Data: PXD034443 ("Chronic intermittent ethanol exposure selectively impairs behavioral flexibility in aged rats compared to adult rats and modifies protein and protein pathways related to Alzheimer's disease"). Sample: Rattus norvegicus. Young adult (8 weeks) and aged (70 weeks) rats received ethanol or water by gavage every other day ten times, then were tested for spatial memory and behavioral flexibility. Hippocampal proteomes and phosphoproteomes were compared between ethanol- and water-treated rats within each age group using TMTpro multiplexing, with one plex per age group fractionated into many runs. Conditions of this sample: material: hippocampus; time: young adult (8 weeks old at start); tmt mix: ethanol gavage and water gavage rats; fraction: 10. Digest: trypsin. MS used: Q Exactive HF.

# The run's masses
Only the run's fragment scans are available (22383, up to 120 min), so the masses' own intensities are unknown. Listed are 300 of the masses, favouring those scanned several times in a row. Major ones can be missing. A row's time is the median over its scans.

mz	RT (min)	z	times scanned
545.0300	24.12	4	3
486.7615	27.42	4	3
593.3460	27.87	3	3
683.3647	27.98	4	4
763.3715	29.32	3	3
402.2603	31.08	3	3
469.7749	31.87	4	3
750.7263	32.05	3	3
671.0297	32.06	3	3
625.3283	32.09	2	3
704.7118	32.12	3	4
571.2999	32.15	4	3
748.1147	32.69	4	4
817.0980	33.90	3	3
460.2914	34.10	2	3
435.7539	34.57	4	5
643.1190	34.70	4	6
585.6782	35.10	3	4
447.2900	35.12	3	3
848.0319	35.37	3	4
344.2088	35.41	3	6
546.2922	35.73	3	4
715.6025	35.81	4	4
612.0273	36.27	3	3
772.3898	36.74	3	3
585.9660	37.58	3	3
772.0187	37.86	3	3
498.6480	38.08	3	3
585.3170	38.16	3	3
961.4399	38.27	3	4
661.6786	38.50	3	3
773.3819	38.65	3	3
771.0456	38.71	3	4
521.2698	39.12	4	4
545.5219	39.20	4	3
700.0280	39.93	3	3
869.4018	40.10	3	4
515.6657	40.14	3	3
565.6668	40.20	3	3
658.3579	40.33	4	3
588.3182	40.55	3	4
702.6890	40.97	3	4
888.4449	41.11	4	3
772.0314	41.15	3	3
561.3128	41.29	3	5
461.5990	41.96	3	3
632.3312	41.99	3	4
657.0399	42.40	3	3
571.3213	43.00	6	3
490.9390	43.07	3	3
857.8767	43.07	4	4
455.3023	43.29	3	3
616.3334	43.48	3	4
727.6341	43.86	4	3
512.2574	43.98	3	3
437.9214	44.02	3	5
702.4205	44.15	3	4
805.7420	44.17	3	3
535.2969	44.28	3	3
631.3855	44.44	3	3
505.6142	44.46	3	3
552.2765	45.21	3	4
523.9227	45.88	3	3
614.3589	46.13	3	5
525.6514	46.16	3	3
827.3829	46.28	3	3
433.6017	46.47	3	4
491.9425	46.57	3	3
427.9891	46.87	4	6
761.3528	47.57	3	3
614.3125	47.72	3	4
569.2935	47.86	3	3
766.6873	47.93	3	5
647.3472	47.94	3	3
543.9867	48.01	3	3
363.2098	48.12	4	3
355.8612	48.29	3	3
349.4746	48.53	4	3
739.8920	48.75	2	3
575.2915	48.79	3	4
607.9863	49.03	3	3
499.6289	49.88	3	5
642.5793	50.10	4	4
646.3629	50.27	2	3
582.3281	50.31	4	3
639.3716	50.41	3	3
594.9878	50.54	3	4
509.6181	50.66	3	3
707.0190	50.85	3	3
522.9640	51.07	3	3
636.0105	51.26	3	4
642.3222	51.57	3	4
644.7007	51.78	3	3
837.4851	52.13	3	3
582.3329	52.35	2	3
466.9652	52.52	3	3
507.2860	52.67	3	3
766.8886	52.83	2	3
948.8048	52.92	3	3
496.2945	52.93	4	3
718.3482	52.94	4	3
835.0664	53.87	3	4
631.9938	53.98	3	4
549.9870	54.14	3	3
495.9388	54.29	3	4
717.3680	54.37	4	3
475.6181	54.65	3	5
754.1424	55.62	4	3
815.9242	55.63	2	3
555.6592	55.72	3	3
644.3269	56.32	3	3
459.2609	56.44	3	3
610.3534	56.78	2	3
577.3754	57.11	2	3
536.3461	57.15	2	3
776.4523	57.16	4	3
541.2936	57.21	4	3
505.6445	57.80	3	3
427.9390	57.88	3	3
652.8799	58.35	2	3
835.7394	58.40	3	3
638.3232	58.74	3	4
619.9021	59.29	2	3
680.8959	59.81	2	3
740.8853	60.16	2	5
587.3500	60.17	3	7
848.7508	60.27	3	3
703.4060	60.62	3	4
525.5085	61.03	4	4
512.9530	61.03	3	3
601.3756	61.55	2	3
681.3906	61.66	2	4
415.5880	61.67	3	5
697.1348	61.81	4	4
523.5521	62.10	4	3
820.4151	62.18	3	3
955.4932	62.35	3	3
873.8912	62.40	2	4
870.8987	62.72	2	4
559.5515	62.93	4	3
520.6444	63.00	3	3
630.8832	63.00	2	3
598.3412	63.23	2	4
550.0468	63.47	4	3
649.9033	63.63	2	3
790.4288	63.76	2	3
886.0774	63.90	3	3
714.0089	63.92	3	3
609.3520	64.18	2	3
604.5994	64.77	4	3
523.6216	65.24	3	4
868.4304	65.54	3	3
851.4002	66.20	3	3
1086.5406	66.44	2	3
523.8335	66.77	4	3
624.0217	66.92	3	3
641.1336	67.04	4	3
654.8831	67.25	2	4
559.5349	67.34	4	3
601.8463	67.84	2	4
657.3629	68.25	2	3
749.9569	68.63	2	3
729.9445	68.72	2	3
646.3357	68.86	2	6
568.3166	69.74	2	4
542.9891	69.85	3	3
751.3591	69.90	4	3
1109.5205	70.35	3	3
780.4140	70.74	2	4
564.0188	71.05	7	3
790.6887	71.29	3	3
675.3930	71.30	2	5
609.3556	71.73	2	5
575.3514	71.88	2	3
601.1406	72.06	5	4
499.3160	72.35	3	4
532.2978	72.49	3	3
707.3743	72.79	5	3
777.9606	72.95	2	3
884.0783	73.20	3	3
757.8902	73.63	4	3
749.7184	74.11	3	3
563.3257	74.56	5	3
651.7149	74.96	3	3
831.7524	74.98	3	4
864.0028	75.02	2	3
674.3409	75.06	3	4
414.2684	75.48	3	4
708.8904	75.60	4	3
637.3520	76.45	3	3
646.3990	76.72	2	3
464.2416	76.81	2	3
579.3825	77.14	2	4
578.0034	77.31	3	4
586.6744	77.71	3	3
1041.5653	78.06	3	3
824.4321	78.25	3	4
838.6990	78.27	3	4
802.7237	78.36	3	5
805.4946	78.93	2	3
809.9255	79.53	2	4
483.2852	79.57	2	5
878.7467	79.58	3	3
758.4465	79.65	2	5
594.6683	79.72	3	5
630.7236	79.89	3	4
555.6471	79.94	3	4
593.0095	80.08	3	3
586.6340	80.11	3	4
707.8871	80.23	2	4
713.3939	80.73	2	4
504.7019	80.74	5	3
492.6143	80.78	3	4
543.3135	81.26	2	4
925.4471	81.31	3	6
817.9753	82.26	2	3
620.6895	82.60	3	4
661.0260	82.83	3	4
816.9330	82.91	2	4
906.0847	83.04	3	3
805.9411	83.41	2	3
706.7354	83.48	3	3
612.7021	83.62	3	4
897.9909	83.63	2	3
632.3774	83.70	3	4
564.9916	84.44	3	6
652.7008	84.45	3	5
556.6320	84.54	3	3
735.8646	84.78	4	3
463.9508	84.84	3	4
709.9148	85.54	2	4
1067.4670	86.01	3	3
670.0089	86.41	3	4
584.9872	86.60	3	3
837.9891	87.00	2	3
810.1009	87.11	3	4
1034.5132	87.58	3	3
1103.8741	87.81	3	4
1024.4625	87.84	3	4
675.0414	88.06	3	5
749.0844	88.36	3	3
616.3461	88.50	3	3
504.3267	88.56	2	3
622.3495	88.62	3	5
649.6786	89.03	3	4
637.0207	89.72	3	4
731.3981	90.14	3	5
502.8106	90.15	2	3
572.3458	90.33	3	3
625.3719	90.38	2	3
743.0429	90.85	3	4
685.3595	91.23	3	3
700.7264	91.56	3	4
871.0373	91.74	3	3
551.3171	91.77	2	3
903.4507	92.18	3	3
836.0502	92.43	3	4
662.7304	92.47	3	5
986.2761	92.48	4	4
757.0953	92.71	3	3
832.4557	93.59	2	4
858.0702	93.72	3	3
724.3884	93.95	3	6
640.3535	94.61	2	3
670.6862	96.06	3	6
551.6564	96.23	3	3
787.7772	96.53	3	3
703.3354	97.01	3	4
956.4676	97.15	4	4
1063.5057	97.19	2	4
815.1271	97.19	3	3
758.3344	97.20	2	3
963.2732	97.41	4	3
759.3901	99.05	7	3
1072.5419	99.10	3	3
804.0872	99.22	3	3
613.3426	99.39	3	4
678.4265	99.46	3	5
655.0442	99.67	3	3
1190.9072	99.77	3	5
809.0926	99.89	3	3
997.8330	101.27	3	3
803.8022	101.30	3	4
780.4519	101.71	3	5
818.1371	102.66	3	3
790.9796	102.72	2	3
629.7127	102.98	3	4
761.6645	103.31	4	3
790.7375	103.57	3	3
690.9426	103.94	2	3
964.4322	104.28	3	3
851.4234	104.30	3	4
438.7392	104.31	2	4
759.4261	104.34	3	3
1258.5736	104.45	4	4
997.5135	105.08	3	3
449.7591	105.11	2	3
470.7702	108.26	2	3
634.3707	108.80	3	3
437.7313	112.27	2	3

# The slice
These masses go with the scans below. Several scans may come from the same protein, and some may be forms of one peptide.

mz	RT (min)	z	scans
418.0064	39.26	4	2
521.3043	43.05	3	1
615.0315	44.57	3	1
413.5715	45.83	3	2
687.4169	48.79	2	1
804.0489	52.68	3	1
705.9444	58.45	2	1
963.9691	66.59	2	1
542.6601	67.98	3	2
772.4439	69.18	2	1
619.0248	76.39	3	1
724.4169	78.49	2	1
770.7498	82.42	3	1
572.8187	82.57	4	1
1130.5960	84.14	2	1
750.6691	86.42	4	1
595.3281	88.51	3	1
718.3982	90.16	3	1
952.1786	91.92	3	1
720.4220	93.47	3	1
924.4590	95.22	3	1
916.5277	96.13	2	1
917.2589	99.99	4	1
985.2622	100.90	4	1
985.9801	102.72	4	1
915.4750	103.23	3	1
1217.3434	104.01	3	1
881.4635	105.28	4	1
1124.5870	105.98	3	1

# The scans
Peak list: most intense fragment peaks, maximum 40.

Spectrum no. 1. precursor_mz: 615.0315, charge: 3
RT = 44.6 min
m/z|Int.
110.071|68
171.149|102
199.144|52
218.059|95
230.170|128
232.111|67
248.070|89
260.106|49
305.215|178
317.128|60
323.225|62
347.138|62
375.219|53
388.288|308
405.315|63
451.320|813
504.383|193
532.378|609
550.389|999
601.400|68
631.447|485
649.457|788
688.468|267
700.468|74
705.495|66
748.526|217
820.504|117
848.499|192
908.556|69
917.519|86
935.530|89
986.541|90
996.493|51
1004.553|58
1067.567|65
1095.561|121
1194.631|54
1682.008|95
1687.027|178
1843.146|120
Ion assignments: y1 = 451.320 | y2 = 550.389 | y3 = 649.457 | y4 = 748.526 | y5 = 908.556 | b2 = 532.378 | b3 = 631.447 | b4 = 688.468 | b5 = 848.499 | b6 = 935.530 | b7 = 1095.561 | b8 = 1194.631 | b6-18 = 917.519 | a1 = 405.315 | a2 = 504.383 | a5 = 820.504 | a7 = 1067.567 | internal-VV-28 = 171.149 | internal-VV = 199.144 | internal-GC[+57.0215] = 218.059 | internal-C[+57.0215]V-28 = 232.111 | internal-C[+57.0215]S = 248.070 | internal-C[+57.0215]V = 260.106 | internal-VGC[+57.0215] = 317.128 | internal-SC[+57.0215]V = 347.138 | tag ion = 305.215
Peptide: K[+304.2071]VVGC[+57.0215]SC[+57.0215]VVVK[+304.2071]
Estimated confidence: 98%
Source protein: 40S ribosomal protein S12 (Rps12l4, A0A8I6ACY4)

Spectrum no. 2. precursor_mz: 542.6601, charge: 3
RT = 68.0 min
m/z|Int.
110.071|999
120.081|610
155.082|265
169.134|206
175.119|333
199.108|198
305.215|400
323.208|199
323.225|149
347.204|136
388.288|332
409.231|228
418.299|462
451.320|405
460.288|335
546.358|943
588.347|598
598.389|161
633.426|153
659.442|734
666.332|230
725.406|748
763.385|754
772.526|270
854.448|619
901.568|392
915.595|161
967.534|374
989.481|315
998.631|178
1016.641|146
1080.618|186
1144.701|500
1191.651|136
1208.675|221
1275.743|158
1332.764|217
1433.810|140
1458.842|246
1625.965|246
Ion assignments: y1 = 175.119 | y3 = 347.204 | y4 = 460.288 | y5 = 588.347 | y6 = 725.406 | y7 = 854.448 | y8 = 967.534 | y9 = 1080.618 | y10 = 1208.675 | b1 = 418.299 | b2 = 546.358 | b3 = 659.442 | b4 = 772.526 | b5 = 901.568 | y10-17 = 1191.651 | precursor = 1625.965 | imm(H) = 110.071 | tag ion = 305.215
Peptide: [+304.2071]-IQLLEHQLATR
Estimated confidence: 99%
Source protein: Similar to KIAA1128 protein (Predicted), isoform CRA_a (Ccser2, A6K9I4)

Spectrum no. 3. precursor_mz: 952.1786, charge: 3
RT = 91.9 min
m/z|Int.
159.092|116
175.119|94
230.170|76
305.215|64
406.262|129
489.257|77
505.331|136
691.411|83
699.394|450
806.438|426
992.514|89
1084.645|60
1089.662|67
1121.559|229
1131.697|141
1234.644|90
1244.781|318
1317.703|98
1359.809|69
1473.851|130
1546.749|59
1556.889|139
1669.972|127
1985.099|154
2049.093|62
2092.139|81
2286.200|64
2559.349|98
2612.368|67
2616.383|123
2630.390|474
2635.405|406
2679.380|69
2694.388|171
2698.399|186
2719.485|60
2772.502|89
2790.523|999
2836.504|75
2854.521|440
Ion assignments: y1 = 175.119 | y3 = 489.257 | y5 = 699.394 | y6 = 1131.697 | y7 = 1244.781 | y8 = 1359.809 | y9 = 1473.851 | y13 = 2049.093 | b1 = 406.262 | b2 = 505.331 | b3 = 691.411 | b4 = 806.438 | b5 = 992.514 | b6 = 1121.559 | b7 = 1234.644 | y10-64 = 1556.889 | y11-64 = 1669.972 | y13-64 = 1985.099 | y15-64 = 2286.200 | b10-64 = 1546.749 | b12-64 = 2092.139 | precursor = 2854.521 | imm(W) = 159.092 | tag ion = 305.215
Peptide: [+304.2071]-TVWDWELM[+15.9949]NDIK[+304.2071]PIWQR
Estimated confidence: 99%
Source protein: Endoplasmin (Hsp90b1, Q66HD0)

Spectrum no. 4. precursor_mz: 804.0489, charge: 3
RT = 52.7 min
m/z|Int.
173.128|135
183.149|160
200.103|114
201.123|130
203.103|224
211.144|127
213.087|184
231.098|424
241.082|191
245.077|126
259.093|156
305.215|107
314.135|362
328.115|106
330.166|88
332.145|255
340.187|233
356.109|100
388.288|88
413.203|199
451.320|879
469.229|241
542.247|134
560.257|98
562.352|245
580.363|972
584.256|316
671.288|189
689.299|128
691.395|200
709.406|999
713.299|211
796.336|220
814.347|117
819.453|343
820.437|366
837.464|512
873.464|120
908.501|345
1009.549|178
Ion assignments: y1 = 451.320 | y2 = 580.363 | y3 = 709.406 | y4 = 837.464 | y5 = 908.501 | y6 = 1009.549 | b2 = 231.098 | b3 = 332.145 | b5 = 560.257 | b6 = 689.299 | y2-18 = 562.352 | y3-18 = 691.395 | y4-18 = 819.453 | y4-17 = 820.437 | b2-18 = 213.087 | b3-18 = 314.135 | b4-18 = 413.203 | b5-18 = 542.247 | b6-18 = 671.288 | a2 = 203.103 | internal-TV-28 = 173.128 | internal-PL-28 = 183.149 | internal-AQ = 200.103 | internal-TV = 201.123 | internal-PL = 211.144 | internal-EE-18 = 241.082 | internal-ED = 245.077 | internal-EE = 259.093 | internal-ETV = 330.166 | internal-EPL = 340.187 | internal-EEPL = 469.229 | internal-PLEED = 584.256 | internal-PLEEDE = 713.299 | tag ion = 305.215
Peptide: TETVEEPLEEDETAQEEK[+304.2071]
Estimated confidence: 99%
Source protein: Endoplasmin (Hsp90b1, Q66HD0)

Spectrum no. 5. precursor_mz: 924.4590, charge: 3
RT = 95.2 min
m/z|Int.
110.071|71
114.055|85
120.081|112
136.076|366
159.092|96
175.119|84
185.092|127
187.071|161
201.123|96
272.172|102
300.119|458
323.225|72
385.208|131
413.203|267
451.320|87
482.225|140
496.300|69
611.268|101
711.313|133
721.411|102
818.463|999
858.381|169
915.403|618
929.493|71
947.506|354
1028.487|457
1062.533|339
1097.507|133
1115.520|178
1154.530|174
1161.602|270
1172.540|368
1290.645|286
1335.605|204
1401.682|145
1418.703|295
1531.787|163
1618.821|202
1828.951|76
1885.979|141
Ion assignments: no assignments
Peptide: unknown

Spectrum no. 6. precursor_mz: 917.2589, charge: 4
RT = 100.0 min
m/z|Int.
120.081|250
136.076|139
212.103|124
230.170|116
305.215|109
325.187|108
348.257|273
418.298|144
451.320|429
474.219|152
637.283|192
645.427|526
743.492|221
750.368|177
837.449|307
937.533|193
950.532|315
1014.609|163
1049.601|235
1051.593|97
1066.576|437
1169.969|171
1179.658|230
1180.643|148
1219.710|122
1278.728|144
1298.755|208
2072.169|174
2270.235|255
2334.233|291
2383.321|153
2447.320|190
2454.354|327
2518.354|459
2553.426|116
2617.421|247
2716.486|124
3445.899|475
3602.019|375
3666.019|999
Ion assignments: y7 = 837.449 | y8 = 950.532 | y9 = 1049.601 | y11 = 1219.710 | b10 = 2072.169 | b12 = 2334.233 | b13 = 2447.320 | b14 = 2518.354 | b15 = 2617.421 | b16 = 2716.486 | b12-64 = 2270.235 | b13-64 = 2383.321 | b14-64 = 2454.354 | b15-64 = 2553.426 | precursor = 3666.019 | imm(F) = 120.081 | tag ion = 305.215
Peptide: [+304.2071]-VK[+304.2071]EDEDDK[+304.2071]TVM[+15.9949]DLAVVLFETATLR
Estimated confidence: 90%
Source protein: Endoplasmin (Hsp90b1, Q66HD0)

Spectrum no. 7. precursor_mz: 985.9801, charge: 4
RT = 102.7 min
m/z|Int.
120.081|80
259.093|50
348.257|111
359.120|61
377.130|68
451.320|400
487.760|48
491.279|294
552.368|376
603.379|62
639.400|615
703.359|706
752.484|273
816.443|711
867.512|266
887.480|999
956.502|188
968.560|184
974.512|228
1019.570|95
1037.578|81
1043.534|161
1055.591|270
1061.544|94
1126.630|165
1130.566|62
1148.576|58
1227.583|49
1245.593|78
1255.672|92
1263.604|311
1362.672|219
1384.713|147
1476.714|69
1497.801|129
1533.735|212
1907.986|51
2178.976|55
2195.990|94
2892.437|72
Ion assignments: y1 = 451.320 | y2 = 552.368 | y3 = 639.400 | y4 = 752.484 | y5 = 867.512 | y6 = 968.560 | y7 = 1055.591 | y8 = 1126.630 | y9 = 1255.672 | y10 = 1384.713 | y11 = 1497.801 | b2 = 491.279 | b4 = 703.359 | b5 = 816.443 | b6 = 887.480 | b7 = 974.512 | b8 = 1061.544 | b9 = 1148.576 | b10 = 1263.604 | b11 = 1362.672 | b12 = 1476.714 | b13 = 1533.735 | y7-18 = 1037.578 | b7-18 = 956.502 | b8-18 = 1043.534 | b9-18 = 1130.566 | b10-18 = 1245.593 | b19-18 = 2195.990 | internal-EE = 259.093 | internal-SSSD = 377.130 | imm(F) = 120.081
Peptide: [+304.2071]-GEPDLASSSDVNGSTESFEMVIEEASTDLSTK[+304.2071]
Estimated confidence: 99%
Source protein: Fam91a1 protein (Fam91a1, B2RYP3)

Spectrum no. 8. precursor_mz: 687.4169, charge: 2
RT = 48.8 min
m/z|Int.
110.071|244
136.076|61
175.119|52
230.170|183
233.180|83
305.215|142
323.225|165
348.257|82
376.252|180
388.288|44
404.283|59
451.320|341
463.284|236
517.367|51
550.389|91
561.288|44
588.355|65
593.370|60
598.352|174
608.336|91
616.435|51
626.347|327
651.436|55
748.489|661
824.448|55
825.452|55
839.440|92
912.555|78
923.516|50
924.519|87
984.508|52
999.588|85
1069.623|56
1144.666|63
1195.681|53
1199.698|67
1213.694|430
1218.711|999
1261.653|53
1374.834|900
Ion assignments: y1 = 451.320 | y2 = 550.389 | y3 = 651.436 | y4 = 748.489 | b1 = 376.252 | b2 = 463.284 | b3 = 626.347 | b5 = 824.448 | b6 = 923.516 | b3-18 = 608.336 | a1 = 348.257 | a3 = 598.352 | imm(Y) = 136.076 | tag ion = 305.215 | b5 iso1 = 825.452
Peptide: [+304.2071]-ASYPTVK[+304.2071]
Estimated confidence: 99%
Source protein: Ectonucleoside triphosphate diphosphohydrolase 1 (Entpd1, P97687)

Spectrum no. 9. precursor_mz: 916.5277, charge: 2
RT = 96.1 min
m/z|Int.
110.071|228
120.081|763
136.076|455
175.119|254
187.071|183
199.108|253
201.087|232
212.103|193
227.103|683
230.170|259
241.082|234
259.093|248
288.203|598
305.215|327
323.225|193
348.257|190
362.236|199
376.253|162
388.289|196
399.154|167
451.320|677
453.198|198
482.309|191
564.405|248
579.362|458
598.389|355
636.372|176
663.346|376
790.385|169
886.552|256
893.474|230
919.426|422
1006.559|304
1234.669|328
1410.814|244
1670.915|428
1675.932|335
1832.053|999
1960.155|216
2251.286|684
Ion assignments: y1 = 451.320 | y2 = 598.389 | b3 = 636.372 | b5 = 893.474 | b6 = 1006.559 | b8 = 1234.669 | precursor = 1832.053 | imm(F) = 120.081 | tag ion = 305.215
Peptide: [+304.2071]-TMVQELLDFK[+304.2071]
Estimated confidence: 99%
Source protein: Cullin-4B (Cul4b, A6JMK5)

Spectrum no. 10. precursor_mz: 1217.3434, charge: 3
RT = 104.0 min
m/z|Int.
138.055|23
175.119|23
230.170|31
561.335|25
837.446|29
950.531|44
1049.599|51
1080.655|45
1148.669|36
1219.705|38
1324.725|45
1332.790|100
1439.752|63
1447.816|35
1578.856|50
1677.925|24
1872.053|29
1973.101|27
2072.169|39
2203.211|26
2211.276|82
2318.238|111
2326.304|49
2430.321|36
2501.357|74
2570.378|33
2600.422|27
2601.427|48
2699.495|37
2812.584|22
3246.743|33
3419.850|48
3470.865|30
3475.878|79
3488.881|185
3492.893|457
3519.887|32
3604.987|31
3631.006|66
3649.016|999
Compared with scan 6, the neutral mass is about 16.00 Da lighter. Shared peaks include that scan's b10, y7, y8, y9 and y11. Shifted by that mass: scan 6's b12 to 2318.238, b15 to 2601.427.
Ion assignments: y1 = 175.119 | y5 = 561.335 | y7 = 837.446 | y8 = 950.531 | y9 = 1049.599 | y10 = 1148.669 | y11 = 1219.705 | y12 = 1332.790 | y13 = 1447.816 | y14 = 1578.856 | y15 = 1677.925 | y17 = 2211.276 | y18 = 2326.304 | y20 = 2570.378 | y23 = 3246.743 | b4 = 1080.655 | b6 = 1324.725 | b7 = 1439.752 | b8 = 1872.053 | b9 = 1973.101 | b10 = 2072.169 | b11 = 2203.211 | b12 = 2318.238 | b15 = 2601.427
Peptide: [+304.2071]-VK[+304.2071]EDEDDK[+304.2071]TVMDLAVVLFETATLR
Estimated confidence: 99%
Source protein: Endoplasmin (Hsp90b1, Q66HD0)

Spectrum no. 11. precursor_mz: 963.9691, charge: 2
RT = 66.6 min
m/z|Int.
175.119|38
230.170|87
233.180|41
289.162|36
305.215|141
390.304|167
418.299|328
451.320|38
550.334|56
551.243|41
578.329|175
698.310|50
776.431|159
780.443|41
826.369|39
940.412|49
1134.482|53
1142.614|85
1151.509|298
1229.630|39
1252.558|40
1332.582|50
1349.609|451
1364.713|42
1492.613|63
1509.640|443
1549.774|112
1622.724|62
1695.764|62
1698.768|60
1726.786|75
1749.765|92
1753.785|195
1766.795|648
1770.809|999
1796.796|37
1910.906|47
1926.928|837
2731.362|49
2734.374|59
Ion assignments: y1 = 175.119 | y3 = 289.162 | y5 = 551.243 | y6 = 698.310 | y7 = 826.369 | y8 = 940.412 | y10 = 1151.509 | y11 = 1252.558 | y12 = 1349.609 | y13 = 1509.640 | b1 = 418.299 | b2 = 578.329 | b4 = 776.431 | b8 = 1229.630 | y10-17 = 1134.482 | y12-17 = 1332.582 | y13-17 = 1492.613 | a1 = 390.304 | a2 = 550.334 | precursor = 1926.928 | tag ion = 305.215
Peptide: [+304.2071]-IC[+57.0215]PTPNNQFMMGGR
Estimated confidence: 99%
Source protein: Ras GTPase-activating protein 1 (Rasa1, P50904)

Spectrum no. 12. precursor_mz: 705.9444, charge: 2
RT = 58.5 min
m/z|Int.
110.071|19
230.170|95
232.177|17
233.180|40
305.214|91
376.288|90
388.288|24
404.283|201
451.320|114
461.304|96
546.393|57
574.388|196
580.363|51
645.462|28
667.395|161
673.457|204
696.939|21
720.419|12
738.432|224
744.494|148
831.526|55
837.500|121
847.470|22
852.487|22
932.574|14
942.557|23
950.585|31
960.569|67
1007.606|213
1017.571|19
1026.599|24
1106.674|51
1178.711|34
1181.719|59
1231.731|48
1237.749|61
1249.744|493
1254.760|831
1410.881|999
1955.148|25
Ion assignments: y1 = 451.320 | y2 = 580.363 | y3 = 667.395 | y4 = 738.432 | y5 = 837.500 | y6 = 950.585 | y7 = 1007.606 | b1 = 404.283 | b2 = 461.304 | b3 = 574.388 | b4 = 673.457 | b5 = 744.494 | b6 = 831.526 | b7 = 960.569 | y4-18 = 720.419 | y6-18 = 932.574 | b7-18 = 942.557 | a1 = 376.288 | a3 = 546.393 | a4 = 645.462 | precursor-18(2+) = 696.939 | precursor = 1410.881 | tag ion = 305.214
Peptide: [+304.2071]-VGLVASEK[+304.2071]
Estimated confidence: 99%
Source protein: Glucosylceramidase (Gba1, B2RYC9)

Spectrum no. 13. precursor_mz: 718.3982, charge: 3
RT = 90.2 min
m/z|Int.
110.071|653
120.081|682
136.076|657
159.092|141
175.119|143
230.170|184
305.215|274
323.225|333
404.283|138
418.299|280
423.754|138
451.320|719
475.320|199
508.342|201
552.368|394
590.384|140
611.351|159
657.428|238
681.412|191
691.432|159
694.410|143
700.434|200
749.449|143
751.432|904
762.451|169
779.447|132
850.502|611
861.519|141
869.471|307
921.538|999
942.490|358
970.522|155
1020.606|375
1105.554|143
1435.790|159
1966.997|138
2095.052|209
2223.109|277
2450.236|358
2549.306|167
Ion assignments: y1 = 451.320 | y2 = 552.368 | y3 = 681.412 | y5 = 869.471 | y6 = 970.522 | b3 = 694.410 | b4 = 751.432 | b5 = 850.502 | b6 = 921.538 | b7 = 1020.606 | imm(F) = 120.081 | imm(Y) = 136.076 | tag ion = 305.215
Peptide: [+304.2071]-EIFGVAVYTGMETK[+304.2071]
Estimated confidence: 98%
Source protein: Phospholipid-transporting ATPase (Atp11b, A0A8I6ATU1)

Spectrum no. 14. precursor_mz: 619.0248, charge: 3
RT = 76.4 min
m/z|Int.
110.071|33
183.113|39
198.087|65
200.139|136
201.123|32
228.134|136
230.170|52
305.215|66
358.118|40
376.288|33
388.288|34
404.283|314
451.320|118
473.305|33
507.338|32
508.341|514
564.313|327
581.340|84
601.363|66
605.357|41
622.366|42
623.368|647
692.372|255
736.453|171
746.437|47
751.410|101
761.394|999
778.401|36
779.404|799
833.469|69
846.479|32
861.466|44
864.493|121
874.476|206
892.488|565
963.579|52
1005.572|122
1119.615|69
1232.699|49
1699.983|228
Ion assignments: y1 = 451.320 | y2 = 508.341 | y3 = 623.368 | y4 = 736.453 | y6 = 963.579 | b1 = 404.283 | b2 = 564.313 | b3 = 692.372 | b4 = 779.404 | b5 = 892.488 | b6 = 1005.572 | b7 = 1119.615 | b8 = 1232.699 | y3-18 = 605.357 | y5-17 = 833.469 | b4-18 = 761.394 | b5-18 = 874.476 | a1 = 376.288 | a4 = 751.410 | a5 = 864.493 | internal-SL-18 = 183.113 | internal-IN-28 = 200.139 | internal-SL = 201.123 | internal-IN = 228.134 | tag ion = 305.215
Peptide: [+304.2071]-VC[+57.0215]QSLINLDGK[+304.2071]
Estimated confidence: 99%
Source protein: Type 2 phosphatidylinositol 4,5-bisphosphate 4-phosphatase (Pip4p2, Q4V888)

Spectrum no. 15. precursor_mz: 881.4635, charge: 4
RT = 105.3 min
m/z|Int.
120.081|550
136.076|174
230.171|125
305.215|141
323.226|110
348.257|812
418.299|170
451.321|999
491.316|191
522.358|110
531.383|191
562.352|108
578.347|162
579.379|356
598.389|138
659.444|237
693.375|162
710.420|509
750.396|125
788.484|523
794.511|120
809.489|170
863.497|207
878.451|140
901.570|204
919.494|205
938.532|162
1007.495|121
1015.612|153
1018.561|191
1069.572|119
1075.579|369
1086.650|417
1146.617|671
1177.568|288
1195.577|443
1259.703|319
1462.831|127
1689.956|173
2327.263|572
Ion assignments: y1 = 451.321 | y2 = 579.379 | y3 = 710.420 | y4 = 809.489 | y5 = 938.532 | y6 = 1069.572 | b2 = 491.316 | b3 = 578.347 | b4 = 693.375 | b5 = 750.396 | b6 = 878.451 | b7 = 1007.495 | b9 = 1195.577 | y2-17 = 562.352 | b9-18 = 1177.568 | tag ion = 305.215
Peptide: [+304.2071]-SVSDGQESTPPTPAPTSGIVGALMEVMQK[+304.2071]
Estimated confidence: 90%
Source protein: Actin nucleation-promoting factor WASL (Wasl, O08816)

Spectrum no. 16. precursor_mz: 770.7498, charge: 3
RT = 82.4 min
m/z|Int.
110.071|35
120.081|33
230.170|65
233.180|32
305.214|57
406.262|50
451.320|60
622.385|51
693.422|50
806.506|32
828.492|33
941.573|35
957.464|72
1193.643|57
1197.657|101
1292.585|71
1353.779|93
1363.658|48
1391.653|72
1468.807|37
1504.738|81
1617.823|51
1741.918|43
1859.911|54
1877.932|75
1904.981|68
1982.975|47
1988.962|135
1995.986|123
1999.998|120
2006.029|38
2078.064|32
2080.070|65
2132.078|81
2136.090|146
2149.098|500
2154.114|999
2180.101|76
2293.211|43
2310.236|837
Ion assignments: no assignments
Peptide: no peptide assigned

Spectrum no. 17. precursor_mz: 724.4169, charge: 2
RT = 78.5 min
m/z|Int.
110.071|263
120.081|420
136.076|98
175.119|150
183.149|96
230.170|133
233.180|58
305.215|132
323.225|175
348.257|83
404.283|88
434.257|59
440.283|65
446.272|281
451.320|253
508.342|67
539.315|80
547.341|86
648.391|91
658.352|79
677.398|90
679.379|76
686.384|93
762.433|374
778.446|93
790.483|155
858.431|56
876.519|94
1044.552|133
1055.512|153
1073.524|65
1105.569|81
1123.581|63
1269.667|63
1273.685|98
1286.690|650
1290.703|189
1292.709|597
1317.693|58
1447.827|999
Ion assignments: y1 = 175.119 | y4 = 446.272 | y6 = 658.352 | y9 = 1044.552 | b1 = 404.283 | b3 = 677.398 | b4 = 790.483 | precursor = 1447.827 | tag ion = 305.215
Peptide: [+304.2071]-VC[+57.0215]LLPDSLAR
Estimated confidence: 75%
Source protein: Sphingomyelin phosphodiesterase 3 (Smpd3, O35049), if the peptide is right

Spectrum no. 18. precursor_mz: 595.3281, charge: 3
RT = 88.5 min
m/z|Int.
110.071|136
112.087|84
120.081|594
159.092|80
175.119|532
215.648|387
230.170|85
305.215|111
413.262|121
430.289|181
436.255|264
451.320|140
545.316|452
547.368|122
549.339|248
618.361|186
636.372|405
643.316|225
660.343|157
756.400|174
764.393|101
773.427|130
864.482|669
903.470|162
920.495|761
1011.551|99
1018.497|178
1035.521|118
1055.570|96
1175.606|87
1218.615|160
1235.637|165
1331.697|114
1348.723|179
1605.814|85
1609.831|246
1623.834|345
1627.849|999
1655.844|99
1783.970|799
Ion assignments: y1 = 175.119 | y3 = 430.289 | y3(2+) = 215.648 | y4 = 545.316 | y5 = 660.343 | y6 = 773.427 | y7 = 920.495 | y8 = 1035.521 | y10 = 1235.637 | y11 = 1348.723 | b1 = 436.255 | b2 = 549.339 | b3 = 636.372 | b5 = 864.482 | b6 = 1011.551 | y3-17 = 413.262 | y5-17 = 643.316 | y6-17 = 756.400 | y7-17 = 903.470 | y8-17 = 1018.497 | y10-17 = 1218.615 | y11-17 = 1331.697 | b3-18 = 618.361 | precursor = 1783.970 | imm(R-17) = 112.087 | imm(F) = 120.081 | tag ion = 305.215
Peptide: [+304.2071]-MLSLDFLDDVRR
Estimated confidence: 99%
Source protein: Signal peptidase complex catalytic subunit SEC11A (Sec11a, P42667)

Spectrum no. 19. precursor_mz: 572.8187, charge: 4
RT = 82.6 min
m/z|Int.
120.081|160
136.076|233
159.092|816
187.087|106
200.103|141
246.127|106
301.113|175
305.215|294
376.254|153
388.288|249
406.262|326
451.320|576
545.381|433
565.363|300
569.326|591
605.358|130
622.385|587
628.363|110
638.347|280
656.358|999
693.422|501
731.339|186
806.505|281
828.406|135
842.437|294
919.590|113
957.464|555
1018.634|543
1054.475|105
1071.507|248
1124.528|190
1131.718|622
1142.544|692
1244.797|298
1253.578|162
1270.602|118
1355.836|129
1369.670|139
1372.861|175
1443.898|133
Ion assignments: y1 = 451.320 | y2 = 565.363 | y3 = 622.385 | y4 = 693.422 | y5 = 806.505 | y6 = 919.590 | b1 = 406.262 | b2 = 569.326 | b3 = 656.358 | b4 = 842.437 | b5 = 957.464 | b6 = 1071.507 | b7 = 1142.544 | b8 = 1270.602 | b9 = 1369.670 | y3-17 = 605.358 | b3-18 = 638.347 | b6-17 = 1054.475 | b7-18 = 1124.528 | b8-17 = 1253.578 | a3 = 628.363 | internal-AQ = 200.103 | internal-DNA = 301.113 | imm(Y) = 136.076 | imm(W) = 159.092 | tag ion = 305.215
Peptide: [+304.2071]-TYSWDNAQVILAGNK[+304.2071]
Estimated confidence: 99%
Source protein: Ras-related protein Rab-3C (Rab3c, P62824)

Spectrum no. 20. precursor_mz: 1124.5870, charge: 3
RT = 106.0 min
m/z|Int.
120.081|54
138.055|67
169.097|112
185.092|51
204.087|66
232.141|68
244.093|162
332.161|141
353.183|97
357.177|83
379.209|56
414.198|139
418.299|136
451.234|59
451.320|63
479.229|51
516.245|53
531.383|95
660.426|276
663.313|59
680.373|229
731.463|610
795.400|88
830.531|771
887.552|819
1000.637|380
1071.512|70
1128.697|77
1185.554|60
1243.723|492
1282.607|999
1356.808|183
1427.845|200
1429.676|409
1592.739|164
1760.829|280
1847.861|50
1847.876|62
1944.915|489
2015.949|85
Ion assignments: y2 = 232.141 | y3 = 379.209 | y6 = 680.373 | y7 = 795.400 | y9 = 1071.512 | y10 = 1185.554 | y11 = 1282.607 | y12 = 1429.676 | y13 = 1592.739 | y15 = 1760.829 | y16 = 1847.861 | y17 = 1944.915 | y18 = 2015.949 | b1 = 418.299 | b2 = 531.383 | b3 = 660.426 | b4 = 731.463 | b5 = 830.531 | b6 = 887.552 | b7 = 1000.637 | b8 = 1128.697 | b9 = 1243.723 | b10 = 1356.808 | b11 = 1427.845 | internal-AP = 169.097 | internal-PS = 185.092 | internal-QD = 244.093 | internal-PAY = 332.161 | internal-APSP = 353.183 | internal-LQD = 357.177 | internal-GLQD = 414.198 | internal-PAYF = 479.229 | internal-PSPAY = 516.245 | internal-PSPAYF = 663.313 | imm(F) = 120.081
Peptide: [+304.2071]-ILEAVGLQDIAPSPAYFPNFEDSTLFGR
Estimated confidence: 99%
Source protein: Splicing factor, arginine/serine-rich 14 (Predicted) (Sugp2, A6KA71)

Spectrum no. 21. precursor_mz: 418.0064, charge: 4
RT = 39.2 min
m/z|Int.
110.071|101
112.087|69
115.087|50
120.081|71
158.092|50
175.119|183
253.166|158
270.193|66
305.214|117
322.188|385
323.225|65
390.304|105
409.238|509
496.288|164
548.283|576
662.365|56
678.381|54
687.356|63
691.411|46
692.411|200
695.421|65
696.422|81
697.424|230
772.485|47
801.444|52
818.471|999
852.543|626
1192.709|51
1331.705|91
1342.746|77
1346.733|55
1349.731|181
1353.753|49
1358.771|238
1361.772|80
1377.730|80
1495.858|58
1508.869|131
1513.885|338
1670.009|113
Ion assignments: y1 = 175.119 | y2 = 322.188 | y4 = 548.283 | y6(2+) = 409.238 | b2 = 852.543 | y1-17 = 158.092 | y5-17 = 687.356 | internal-IRPE = 496.288 | imm(R-17) = 112.087 | imm(F) = 120.081 | tag ion = 305.214
Peptide: [+304.2071]-K[+304.2071]DIRPEFR
Estimated confidence: 99%
Source protein: Nuclear factor 1 (Nfix, A0ABK0L5U4)

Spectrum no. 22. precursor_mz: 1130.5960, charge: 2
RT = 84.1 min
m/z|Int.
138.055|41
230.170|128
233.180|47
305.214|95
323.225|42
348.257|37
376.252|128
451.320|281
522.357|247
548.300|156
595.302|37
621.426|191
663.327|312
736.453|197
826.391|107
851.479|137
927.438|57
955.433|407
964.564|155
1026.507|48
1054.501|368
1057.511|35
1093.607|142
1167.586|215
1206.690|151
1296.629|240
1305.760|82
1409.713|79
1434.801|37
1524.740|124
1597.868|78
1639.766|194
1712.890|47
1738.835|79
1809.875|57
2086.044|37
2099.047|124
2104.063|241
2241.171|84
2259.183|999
Ion assignments: y1 = 451.320 | y2 = 522.357 | y3 = 621.426 | y4 = 736.453 | y5 = 851.479 | y6 = 964.564 | y7 = 1093.607 | y8 = 1206.690 | y9 = 1305.760 | y10 = 1434.801 | y11 = 1597.868 | y12 = 1712.890 | b1 = 376.252 | b3 = 548.300 | b4 = 663.327 | b5 = 826.391 | b6 = 955.433 | b7 = 1054.501 | b8 = 1167.586 | b9 = 1296.629 | b10 = 1409.713 | b11 = 1524.740 | b12 = 1639.766 | b13 = 1738.835 | b14 = 1809.875 | a1 = 348.257 | a6 = 927.438 | a7 = 1026.507 | tag ion = 305.214
Peptide: [+304.2071]-AGDDYEVLELDDVAK[+304.2071]
Estimated confidence: 99%
Source protein: E3 ubiquitin-protein ligase Praja-2 (Pja2, Q63364)

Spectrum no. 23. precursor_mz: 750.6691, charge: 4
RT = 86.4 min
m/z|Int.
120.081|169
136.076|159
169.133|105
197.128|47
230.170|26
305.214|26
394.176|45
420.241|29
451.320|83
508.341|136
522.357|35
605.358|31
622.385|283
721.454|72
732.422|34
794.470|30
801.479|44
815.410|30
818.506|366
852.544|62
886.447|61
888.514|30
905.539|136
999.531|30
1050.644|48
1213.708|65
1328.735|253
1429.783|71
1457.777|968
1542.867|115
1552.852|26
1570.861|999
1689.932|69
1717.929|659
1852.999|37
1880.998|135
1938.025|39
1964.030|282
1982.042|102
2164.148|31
Ion assignments: y1 = 451.320 | y2 = 508.341 | y3 = 622.385 | y4 = 721.454 | y5 = 818.506 | y6 = 905.539 | b1 = 420.241 | b2 = 852.544 | b4 = 1050.644 | b5 = 1213.708 | b6 = 1328.735 | b7 = 1457.777 | b8 = 1570.861 | b9 = 1717.929 | b10 = 1880.998 | b11 = 1982.042 | y3-17 = 605.358 | y5-17 = 801.479 | y6-17 = 888.514 | b8-18 = 1552.852 | b11-18 = 1964.030 | b13-18 = 2164.148 | a7 = 1429.783 | a8 = 1542.867 | a9 = 1689.932 | a10 = 1852.999 | internal-PV-28 = 169.133 | internal-PV = 197.128 | internal-K[+304.2071]PTY = 794.470 | imm(F) = 120.081 | imm(Y) = 136.076 | tag ion = 305.214
Peptide: [+304.2071]-DK[+304.2071]PTYDEIFYTLSPVNGK[+304.2071]
Estimated confidence: 99%
Source protein: EH domain-containing protein 1 (Ehd1, Q641Z6)

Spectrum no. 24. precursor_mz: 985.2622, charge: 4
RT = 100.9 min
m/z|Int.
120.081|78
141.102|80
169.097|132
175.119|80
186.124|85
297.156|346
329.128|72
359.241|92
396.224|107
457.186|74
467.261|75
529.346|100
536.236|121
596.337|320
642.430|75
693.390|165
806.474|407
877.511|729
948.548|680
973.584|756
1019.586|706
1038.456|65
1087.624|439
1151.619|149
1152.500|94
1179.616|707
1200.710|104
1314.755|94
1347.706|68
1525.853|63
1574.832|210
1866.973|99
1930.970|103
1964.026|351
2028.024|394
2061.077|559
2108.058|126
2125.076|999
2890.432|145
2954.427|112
Ion assignments: y1 = 175.119 | y3 = 359.241 | y5 = 529.346 | y6 = 642.430 | y9 = 973.584 | y10 = 1087.624 | y11 = 1200.710 | y12 = 1314.755 | y18 = 1930.970 | y19 = 2028.024 | y20 = 2125.076 | b3 = 596.337 | b4 = 693.390 | b5 = 806.474 | b6 = 877.511 | b7 = 948.548 | b8 = 1019.586 | b9 = 1179.616 | b11 = 1347.706 | b13 = 1574.832 | y15-64 = 1525.853 | y18-64 = 1866.973 | y19-64 = 1964.026 | y20-64 = 2061.077 | y20-17 = 2108.058 | a9 = 1151.619 | internal-PA-28 = 141.102 | internal-PA = 169.097 | internal-PAQ = 297.156 | internal-AC[+57.0215]P = 329.128 | internal-PAQV = 396.224 | internal-C[+57.0215]PAQ = 457.186 | internal-PAQVA = 467.261 | internal-PPPED = 536.236 | imm(F) = 120.081
Peptide: [+304.2071]-GSFPLAAAC[+57.0215]PAQVAPAPPPEDAGM[+15.9949]NLNPSFLGIALR
Estimated confidence: 99%
Source protein: Polyisoprenoid diphosphate/phosphate phosphohydrolase PLPP6 (Plpp6, Q66H88)

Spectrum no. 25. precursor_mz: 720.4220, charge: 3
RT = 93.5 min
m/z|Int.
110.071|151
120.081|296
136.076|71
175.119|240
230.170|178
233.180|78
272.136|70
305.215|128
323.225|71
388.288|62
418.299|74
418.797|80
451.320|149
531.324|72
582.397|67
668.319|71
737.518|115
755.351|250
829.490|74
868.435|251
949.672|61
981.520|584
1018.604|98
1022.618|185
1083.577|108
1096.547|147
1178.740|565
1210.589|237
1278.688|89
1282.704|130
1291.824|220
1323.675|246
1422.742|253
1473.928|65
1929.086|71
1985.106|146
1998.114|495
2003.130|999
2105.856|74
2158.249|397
Ion assignments: y1 = 175.119 | y5 = 668.319 | y6 = 755.351 | y7 = 868.435 | y8 = 981.520 | y9 = 1096.547 | y10 = 1210.589 | y11 = 1323.675 | y12 = 1422.742 | b1 = 737.518 | b2(2+) = 418.797 | b3 = 949.672 | b5 = 1178.740 | b6 = 1291.824 | y2-17 = 272.136 | b8-18 = 1473.928 | imm(F) = 120.081 | tag ion = 305.215
Peptide: [+304.2071]-K[+304.2071]VLNDIISTMFNR
Estimated confidence: 99%
Source protein: Protein OSCP1 (Oscp1, Q4QQS3)

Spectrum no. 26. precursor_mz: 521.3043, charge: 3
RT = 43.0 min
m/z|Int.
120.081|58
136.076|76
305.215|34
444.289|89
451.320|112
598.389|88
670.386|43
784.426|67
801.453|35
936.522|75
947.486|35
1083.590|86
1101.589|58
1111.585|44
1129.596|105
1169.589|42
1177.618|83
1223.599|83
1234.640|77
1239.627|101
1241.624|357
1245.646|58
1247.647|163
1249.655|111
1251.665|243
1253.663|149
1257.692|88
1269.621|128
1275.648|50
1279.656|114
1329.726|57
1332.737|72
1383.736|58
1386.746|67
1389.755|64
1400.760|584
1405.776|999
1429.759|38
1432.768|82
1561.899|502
Ion assignments: y1 = 451.320 | y2 = 598.389 | y6 = 1101.589 | b4 = 801.453 | b6 = 1111.585 | b3-17 = 670.386 | b4-17 = 784.426 | b5-17 = 947.486 | a6 = 1083.590 | precursor = 1561.899 | imm(F) = 120.081 | imm(Y) = 136.076 | tag ion = 305.215
Peptide: [+304.2071]-RPENYFK[+304.2071]
Estimated confidence: 90%
Source protein: RAD50-interacting protein 1 (Rint1, A0A8I5ZVY6)

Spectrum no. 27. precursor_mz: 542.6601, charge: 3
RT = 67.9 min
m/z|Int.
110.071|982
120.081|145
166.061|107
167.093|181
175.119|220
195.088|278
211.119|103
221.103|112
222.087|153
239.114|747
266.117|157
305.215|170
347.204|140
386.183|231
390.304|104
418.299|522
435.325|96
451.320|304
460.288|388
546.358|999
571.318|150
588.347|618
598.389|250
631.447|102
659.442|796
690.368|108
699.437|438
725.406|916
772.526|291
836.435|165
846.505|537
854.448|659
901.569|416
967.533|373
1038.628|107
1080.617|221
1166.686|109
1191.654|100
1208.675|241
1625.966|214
Same precursor as scan 2 and at about the same time. The peaks in common include scan 2's y3, y4, y5, y6, y7, y8, y9 and y10.
Ion assignments: y1 = 175.119 | y3 = 347.204 | y4 = 460.288 | y5 = 588.347 | y6 = 725.406 | y7 = 854.448 | y8 = 967.533 | y9 = 1080.617 | y10 = 1208.675 | b1 = 418.299 | b2 = 546.358 | b3 = 659.442 | b4 = 772.526 | b5 = 901.569 | b6 = 1038.628 | b7 = 1166.686 | y5-17 = 571.318 | y7-18 = 836.435 | y10-17 = 1191.654 | a1 = 390.304 | a3 = 631.447 | precursor = 1625.966 | imm(H) = 110.071 | tag ion = 305.215
Peptide: [+304.2071]-IQLLEHQLATR
Estimated confidence: 99%
Source protein: Similar to KIAA1128 protein (Predicted), isoform CRA_a (Ccser2, A6K9I4)

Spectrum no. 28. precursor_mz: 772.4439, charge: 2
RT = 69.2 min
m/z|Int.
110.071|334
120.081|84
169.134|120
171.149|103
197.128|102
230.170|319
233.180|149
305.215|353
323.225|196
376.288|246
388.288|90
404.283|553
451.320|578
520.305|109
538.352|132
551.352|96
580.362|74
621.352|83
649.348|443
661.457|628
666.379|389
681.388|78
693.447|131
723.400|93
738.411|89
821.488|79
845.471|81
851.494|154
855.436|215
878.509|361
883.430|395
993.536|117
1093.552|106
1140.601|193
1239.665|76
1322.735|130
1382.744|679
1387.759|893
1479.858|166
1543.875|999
Ion assignments: y1 = 451.320 | y3 = 661.457 | y4 = 821.488 | y5 = 878.509 | y6 = 993.536 | y7 = 1140.601 | b1 = 404.283 | b2 = 551.352 | b3 = 666.379 | b4 = 723.400 | b5 = 883.430 | a1 = 376.288 | a5 = 855.436 | precursor = 1543.875 | imm(F) = 120.081 | tag ion = 305.215
Peptide: [+304.2071]-VFDGC[+57.0215]PLK[+304.2071]
Estimated confidence: 99%
Source protein: Mitogen-activated protein kinase kinase kinase kinase (Map4k5, A0A8I6AJ75)
Likely co-fragmented peptide: [+304.2071]-VYNGILEK[+304.2071], charge 2, m/z 772.47; its peaks: y2 = 580.362 | b3 = 681.388 | y3 = 693.447 | b4 = 738.411 | b5 = 851.494

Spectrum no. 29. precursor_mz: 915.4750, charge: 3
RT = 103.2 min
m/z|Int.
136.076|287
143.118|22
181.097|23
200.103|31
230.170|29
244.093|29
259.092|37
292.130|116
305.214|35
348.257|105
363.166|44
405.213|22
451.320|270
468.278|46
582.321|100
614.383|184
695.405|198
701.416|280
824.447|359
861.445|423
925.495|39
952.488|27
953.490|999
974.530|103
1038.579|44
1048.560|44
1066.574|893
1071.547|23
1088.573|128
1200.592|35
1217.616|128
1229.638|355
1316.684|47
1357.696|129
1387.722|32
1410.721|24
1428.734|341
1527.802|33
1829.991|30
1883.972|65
Ion assignments: y1 = 451.320 | y2 = 614.383 | y3 = 701.416 | y4 = 861.445 | y5 = 974.530 | y6 = 1088.573 | y7 = 1217.616 | y8 = 1316.684 | y9 = 1387.722 | b1 = 468.278 | b2 = 582.321 | b3 = 695.405 | b4 = 824.447 | b5 = 953.490 | b6 = 1066.574 | b7 = 1229.638 | b8 = 1357.696 | b9 = 1428.734 | b10 = 1527.802 | b13 = 1883.972 | y6-17 = 1071.547 | y7-17 = 1200.592 | b6-18 = 1048.560 | b9-18 = 1410.721 | a5 = 925.495 | a6 = 1038.579 | internal-QA = 200.103 | internal-EN = 244.093 | internal-EE = 259.092 | internal-YQ = 292.130 | internal-YQA = 363.166 | internal-LYQ = 405.213 | imm(Y) = 136.076 | tag ion = 305.214
Peptide: [+304.2071]-YNLEELYQAVENLC[+57.0215]SYK[+304.2071]
Estimated confidence: 99%
Source protein: Cullin-4B (Cul4b, A6JMK5)

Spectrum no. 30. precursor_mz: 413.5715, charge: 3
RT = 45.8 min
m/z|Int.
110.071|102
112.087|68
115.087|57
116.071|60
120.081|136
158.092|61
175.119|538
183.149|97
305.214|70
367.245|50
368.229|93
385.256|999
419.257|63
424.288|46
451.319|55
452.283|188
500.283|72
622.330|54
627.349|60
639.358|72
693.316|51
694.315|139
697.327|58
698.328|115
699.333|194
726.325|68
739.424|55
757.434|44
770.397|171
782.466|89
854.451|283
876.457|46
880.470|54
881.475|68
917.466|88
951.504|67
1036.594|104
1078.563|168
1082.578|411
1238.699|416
Ion assignments: y1 = 175.119 | y3 = 385.256 | y4 = 500.283 | b1 = 452.283 | b3 = 739.424 | b4 = 854.451 | b5 = 951.504 | y1-17 = 158.092 | y3-18 = 367.245 | y3-17 = 368.229 | y5-17 = 639.358 | y6-17 = 770.397 | a1 = 424.288 | precursor = 1238.699 | imm(R-17) = 112.087 | imm(F) = 120.081 | tag ion = 305.214
Peptide: [+304.2071]-FMRDPIR
Estimated confidence: 99%
Source protein: RNA helicase (Eif4a1, F7F7A6)

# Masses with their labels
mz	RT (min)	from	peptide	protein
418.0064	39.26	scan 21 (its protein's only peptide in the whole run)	[+304.2071]-K[+304.2071]DIRPEFR	Nfix (rests on one peptide)
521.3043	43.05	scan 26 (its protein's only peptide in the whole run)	[+304.2071]-RPENYFK[+304.2071]	Rint1 (rests on one peptide)
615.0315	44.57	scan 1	K[+304.2071]VVGC[+57.0215]SC[+57.0215]VVVK[+304.2071]	Rps12l4
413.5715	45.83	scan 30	[+304.2071]-FMRDPIR	Eif4a1
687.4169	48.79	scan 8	[+304.2071]-ASYPTVK[+304.2071]	Entpd1
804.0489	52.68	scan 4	TETVEEPLEEDETAQEEK[+304.2071]	Hsp90b1
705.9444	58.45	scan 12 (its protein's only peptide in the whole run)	[+304.2071]-VGLVASEK[+304.2071]	Gba1 (rests on one peptide)
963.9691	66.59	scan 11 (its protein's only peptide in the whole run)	[+304.2071]-IC[+57.0215]PTPNNQFMMGGR	Rasa1 (rests on one peptide)
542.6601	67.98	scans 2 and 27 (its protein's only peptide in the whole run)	[+304.2071]-IQLLEHQLATR	Ccser2 (rests on one peptide)
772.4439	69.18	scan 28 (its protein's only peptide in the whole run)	[+304.2071]-VFDGC[+57.0215]PLK[+304.2071]	Map4k5 (rests on one peptide)
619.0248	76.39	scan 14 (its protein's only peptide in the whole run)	[+304.2071]-VC[+57.0215]QSLINLDGK[+304.2071]	Pip4p2 (rests on one peptide)
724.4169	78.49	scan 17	[+304.2071]-VC[+57.0215]LLPDSLAR (uncertain)	Smpd3, if the peptide is right
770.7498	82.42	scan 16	no label	-
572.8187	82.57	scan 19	[+304.2071]-TYSWDNAQVILAGNK[+304.2071]	Rab3c
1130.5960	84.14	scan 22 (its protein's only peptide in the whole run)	[+304.2071]-AGDDYEVLELDDVAK[+304.2071]	Pja2 (rests on one peptide)
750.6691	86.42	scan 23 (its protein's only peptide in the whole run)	[+304.2071]-DK[+304.2071]PTYDEIFYTLSPVNGK[+304.2071]	Ehd1 (rests on one peptide)
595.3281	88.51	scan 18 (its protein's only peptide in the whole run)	[+304.2071]-MLSLDFLDDVRR	Sec11a (rests on one peptide)
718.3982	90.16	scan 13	[+304.2071]-EIFGVAVYTGMETK[+304.2071]	Atp11b
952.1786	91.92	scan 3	[+304.2071]-TVWDWELM[+15.9949]NDIK[+304.2071]PIWQR	Hsp90b1
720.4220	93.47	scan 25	[+304.2071]-K[+304.2071]VLNDIISTMFNR	Oscp1
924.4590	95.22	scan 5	no label	-
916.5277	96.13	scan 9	[+304.2071]-TMVQELLDFK[+304.2071]	Cul4b
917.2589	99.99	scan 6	[+304.2071]-VK[+304.2071]EDEDDK[+304.2071]TVM[+15.9949]DLAVVLFETATLR	Hsp90b1
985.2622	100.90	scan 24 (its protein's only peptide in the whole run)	[+304.2071]-GSFPLAAAC[+57.0215]PAQVAPAPPPEDAGM[+15.9949]NLNPSFLGIALR	Plpp6 (rests on one peptide)
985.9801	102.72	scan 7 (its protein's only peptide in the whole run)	[+304.2071]-GEPDLASSSDVNGSTESFEMVIEEASTDLSTK[+304.2071]	Fam91a1 (rests on one peptide)
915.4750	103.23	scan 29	[+304.2071]-YNLEELYQAVENLC[+57.0215]SYK[+304.2071]	Cul4b
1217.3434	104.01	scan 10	[+304.2071]-VK[+304.2071]EDEDDK[+304.2071]TVMDLAVVLFETATLR	Hsp90b1
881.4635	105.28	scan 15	[+304.2071]-SVSDGQESTPPTPAPTSGIVGALMEVMQK[+304.2071]	Wasl
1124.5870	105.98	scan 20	[+304.2071]-ILEAVGLQDIAPSPAYFPNFEDSTLFGR	Sugp2

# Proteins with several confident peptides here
- Scans 3, 4, 6 and 10: 3 peptides of Endoplasmin (Hsp90b1, Q66HD0). These scans cover residues 286-303, 329-345 and 701-724 of its 804 residues.
- Scans 9 and 29: 2 peptides of Cullin-4B (Cul4b, A6JMK5). These scans cover residues 293-309 and 572-581 of its 971 residues.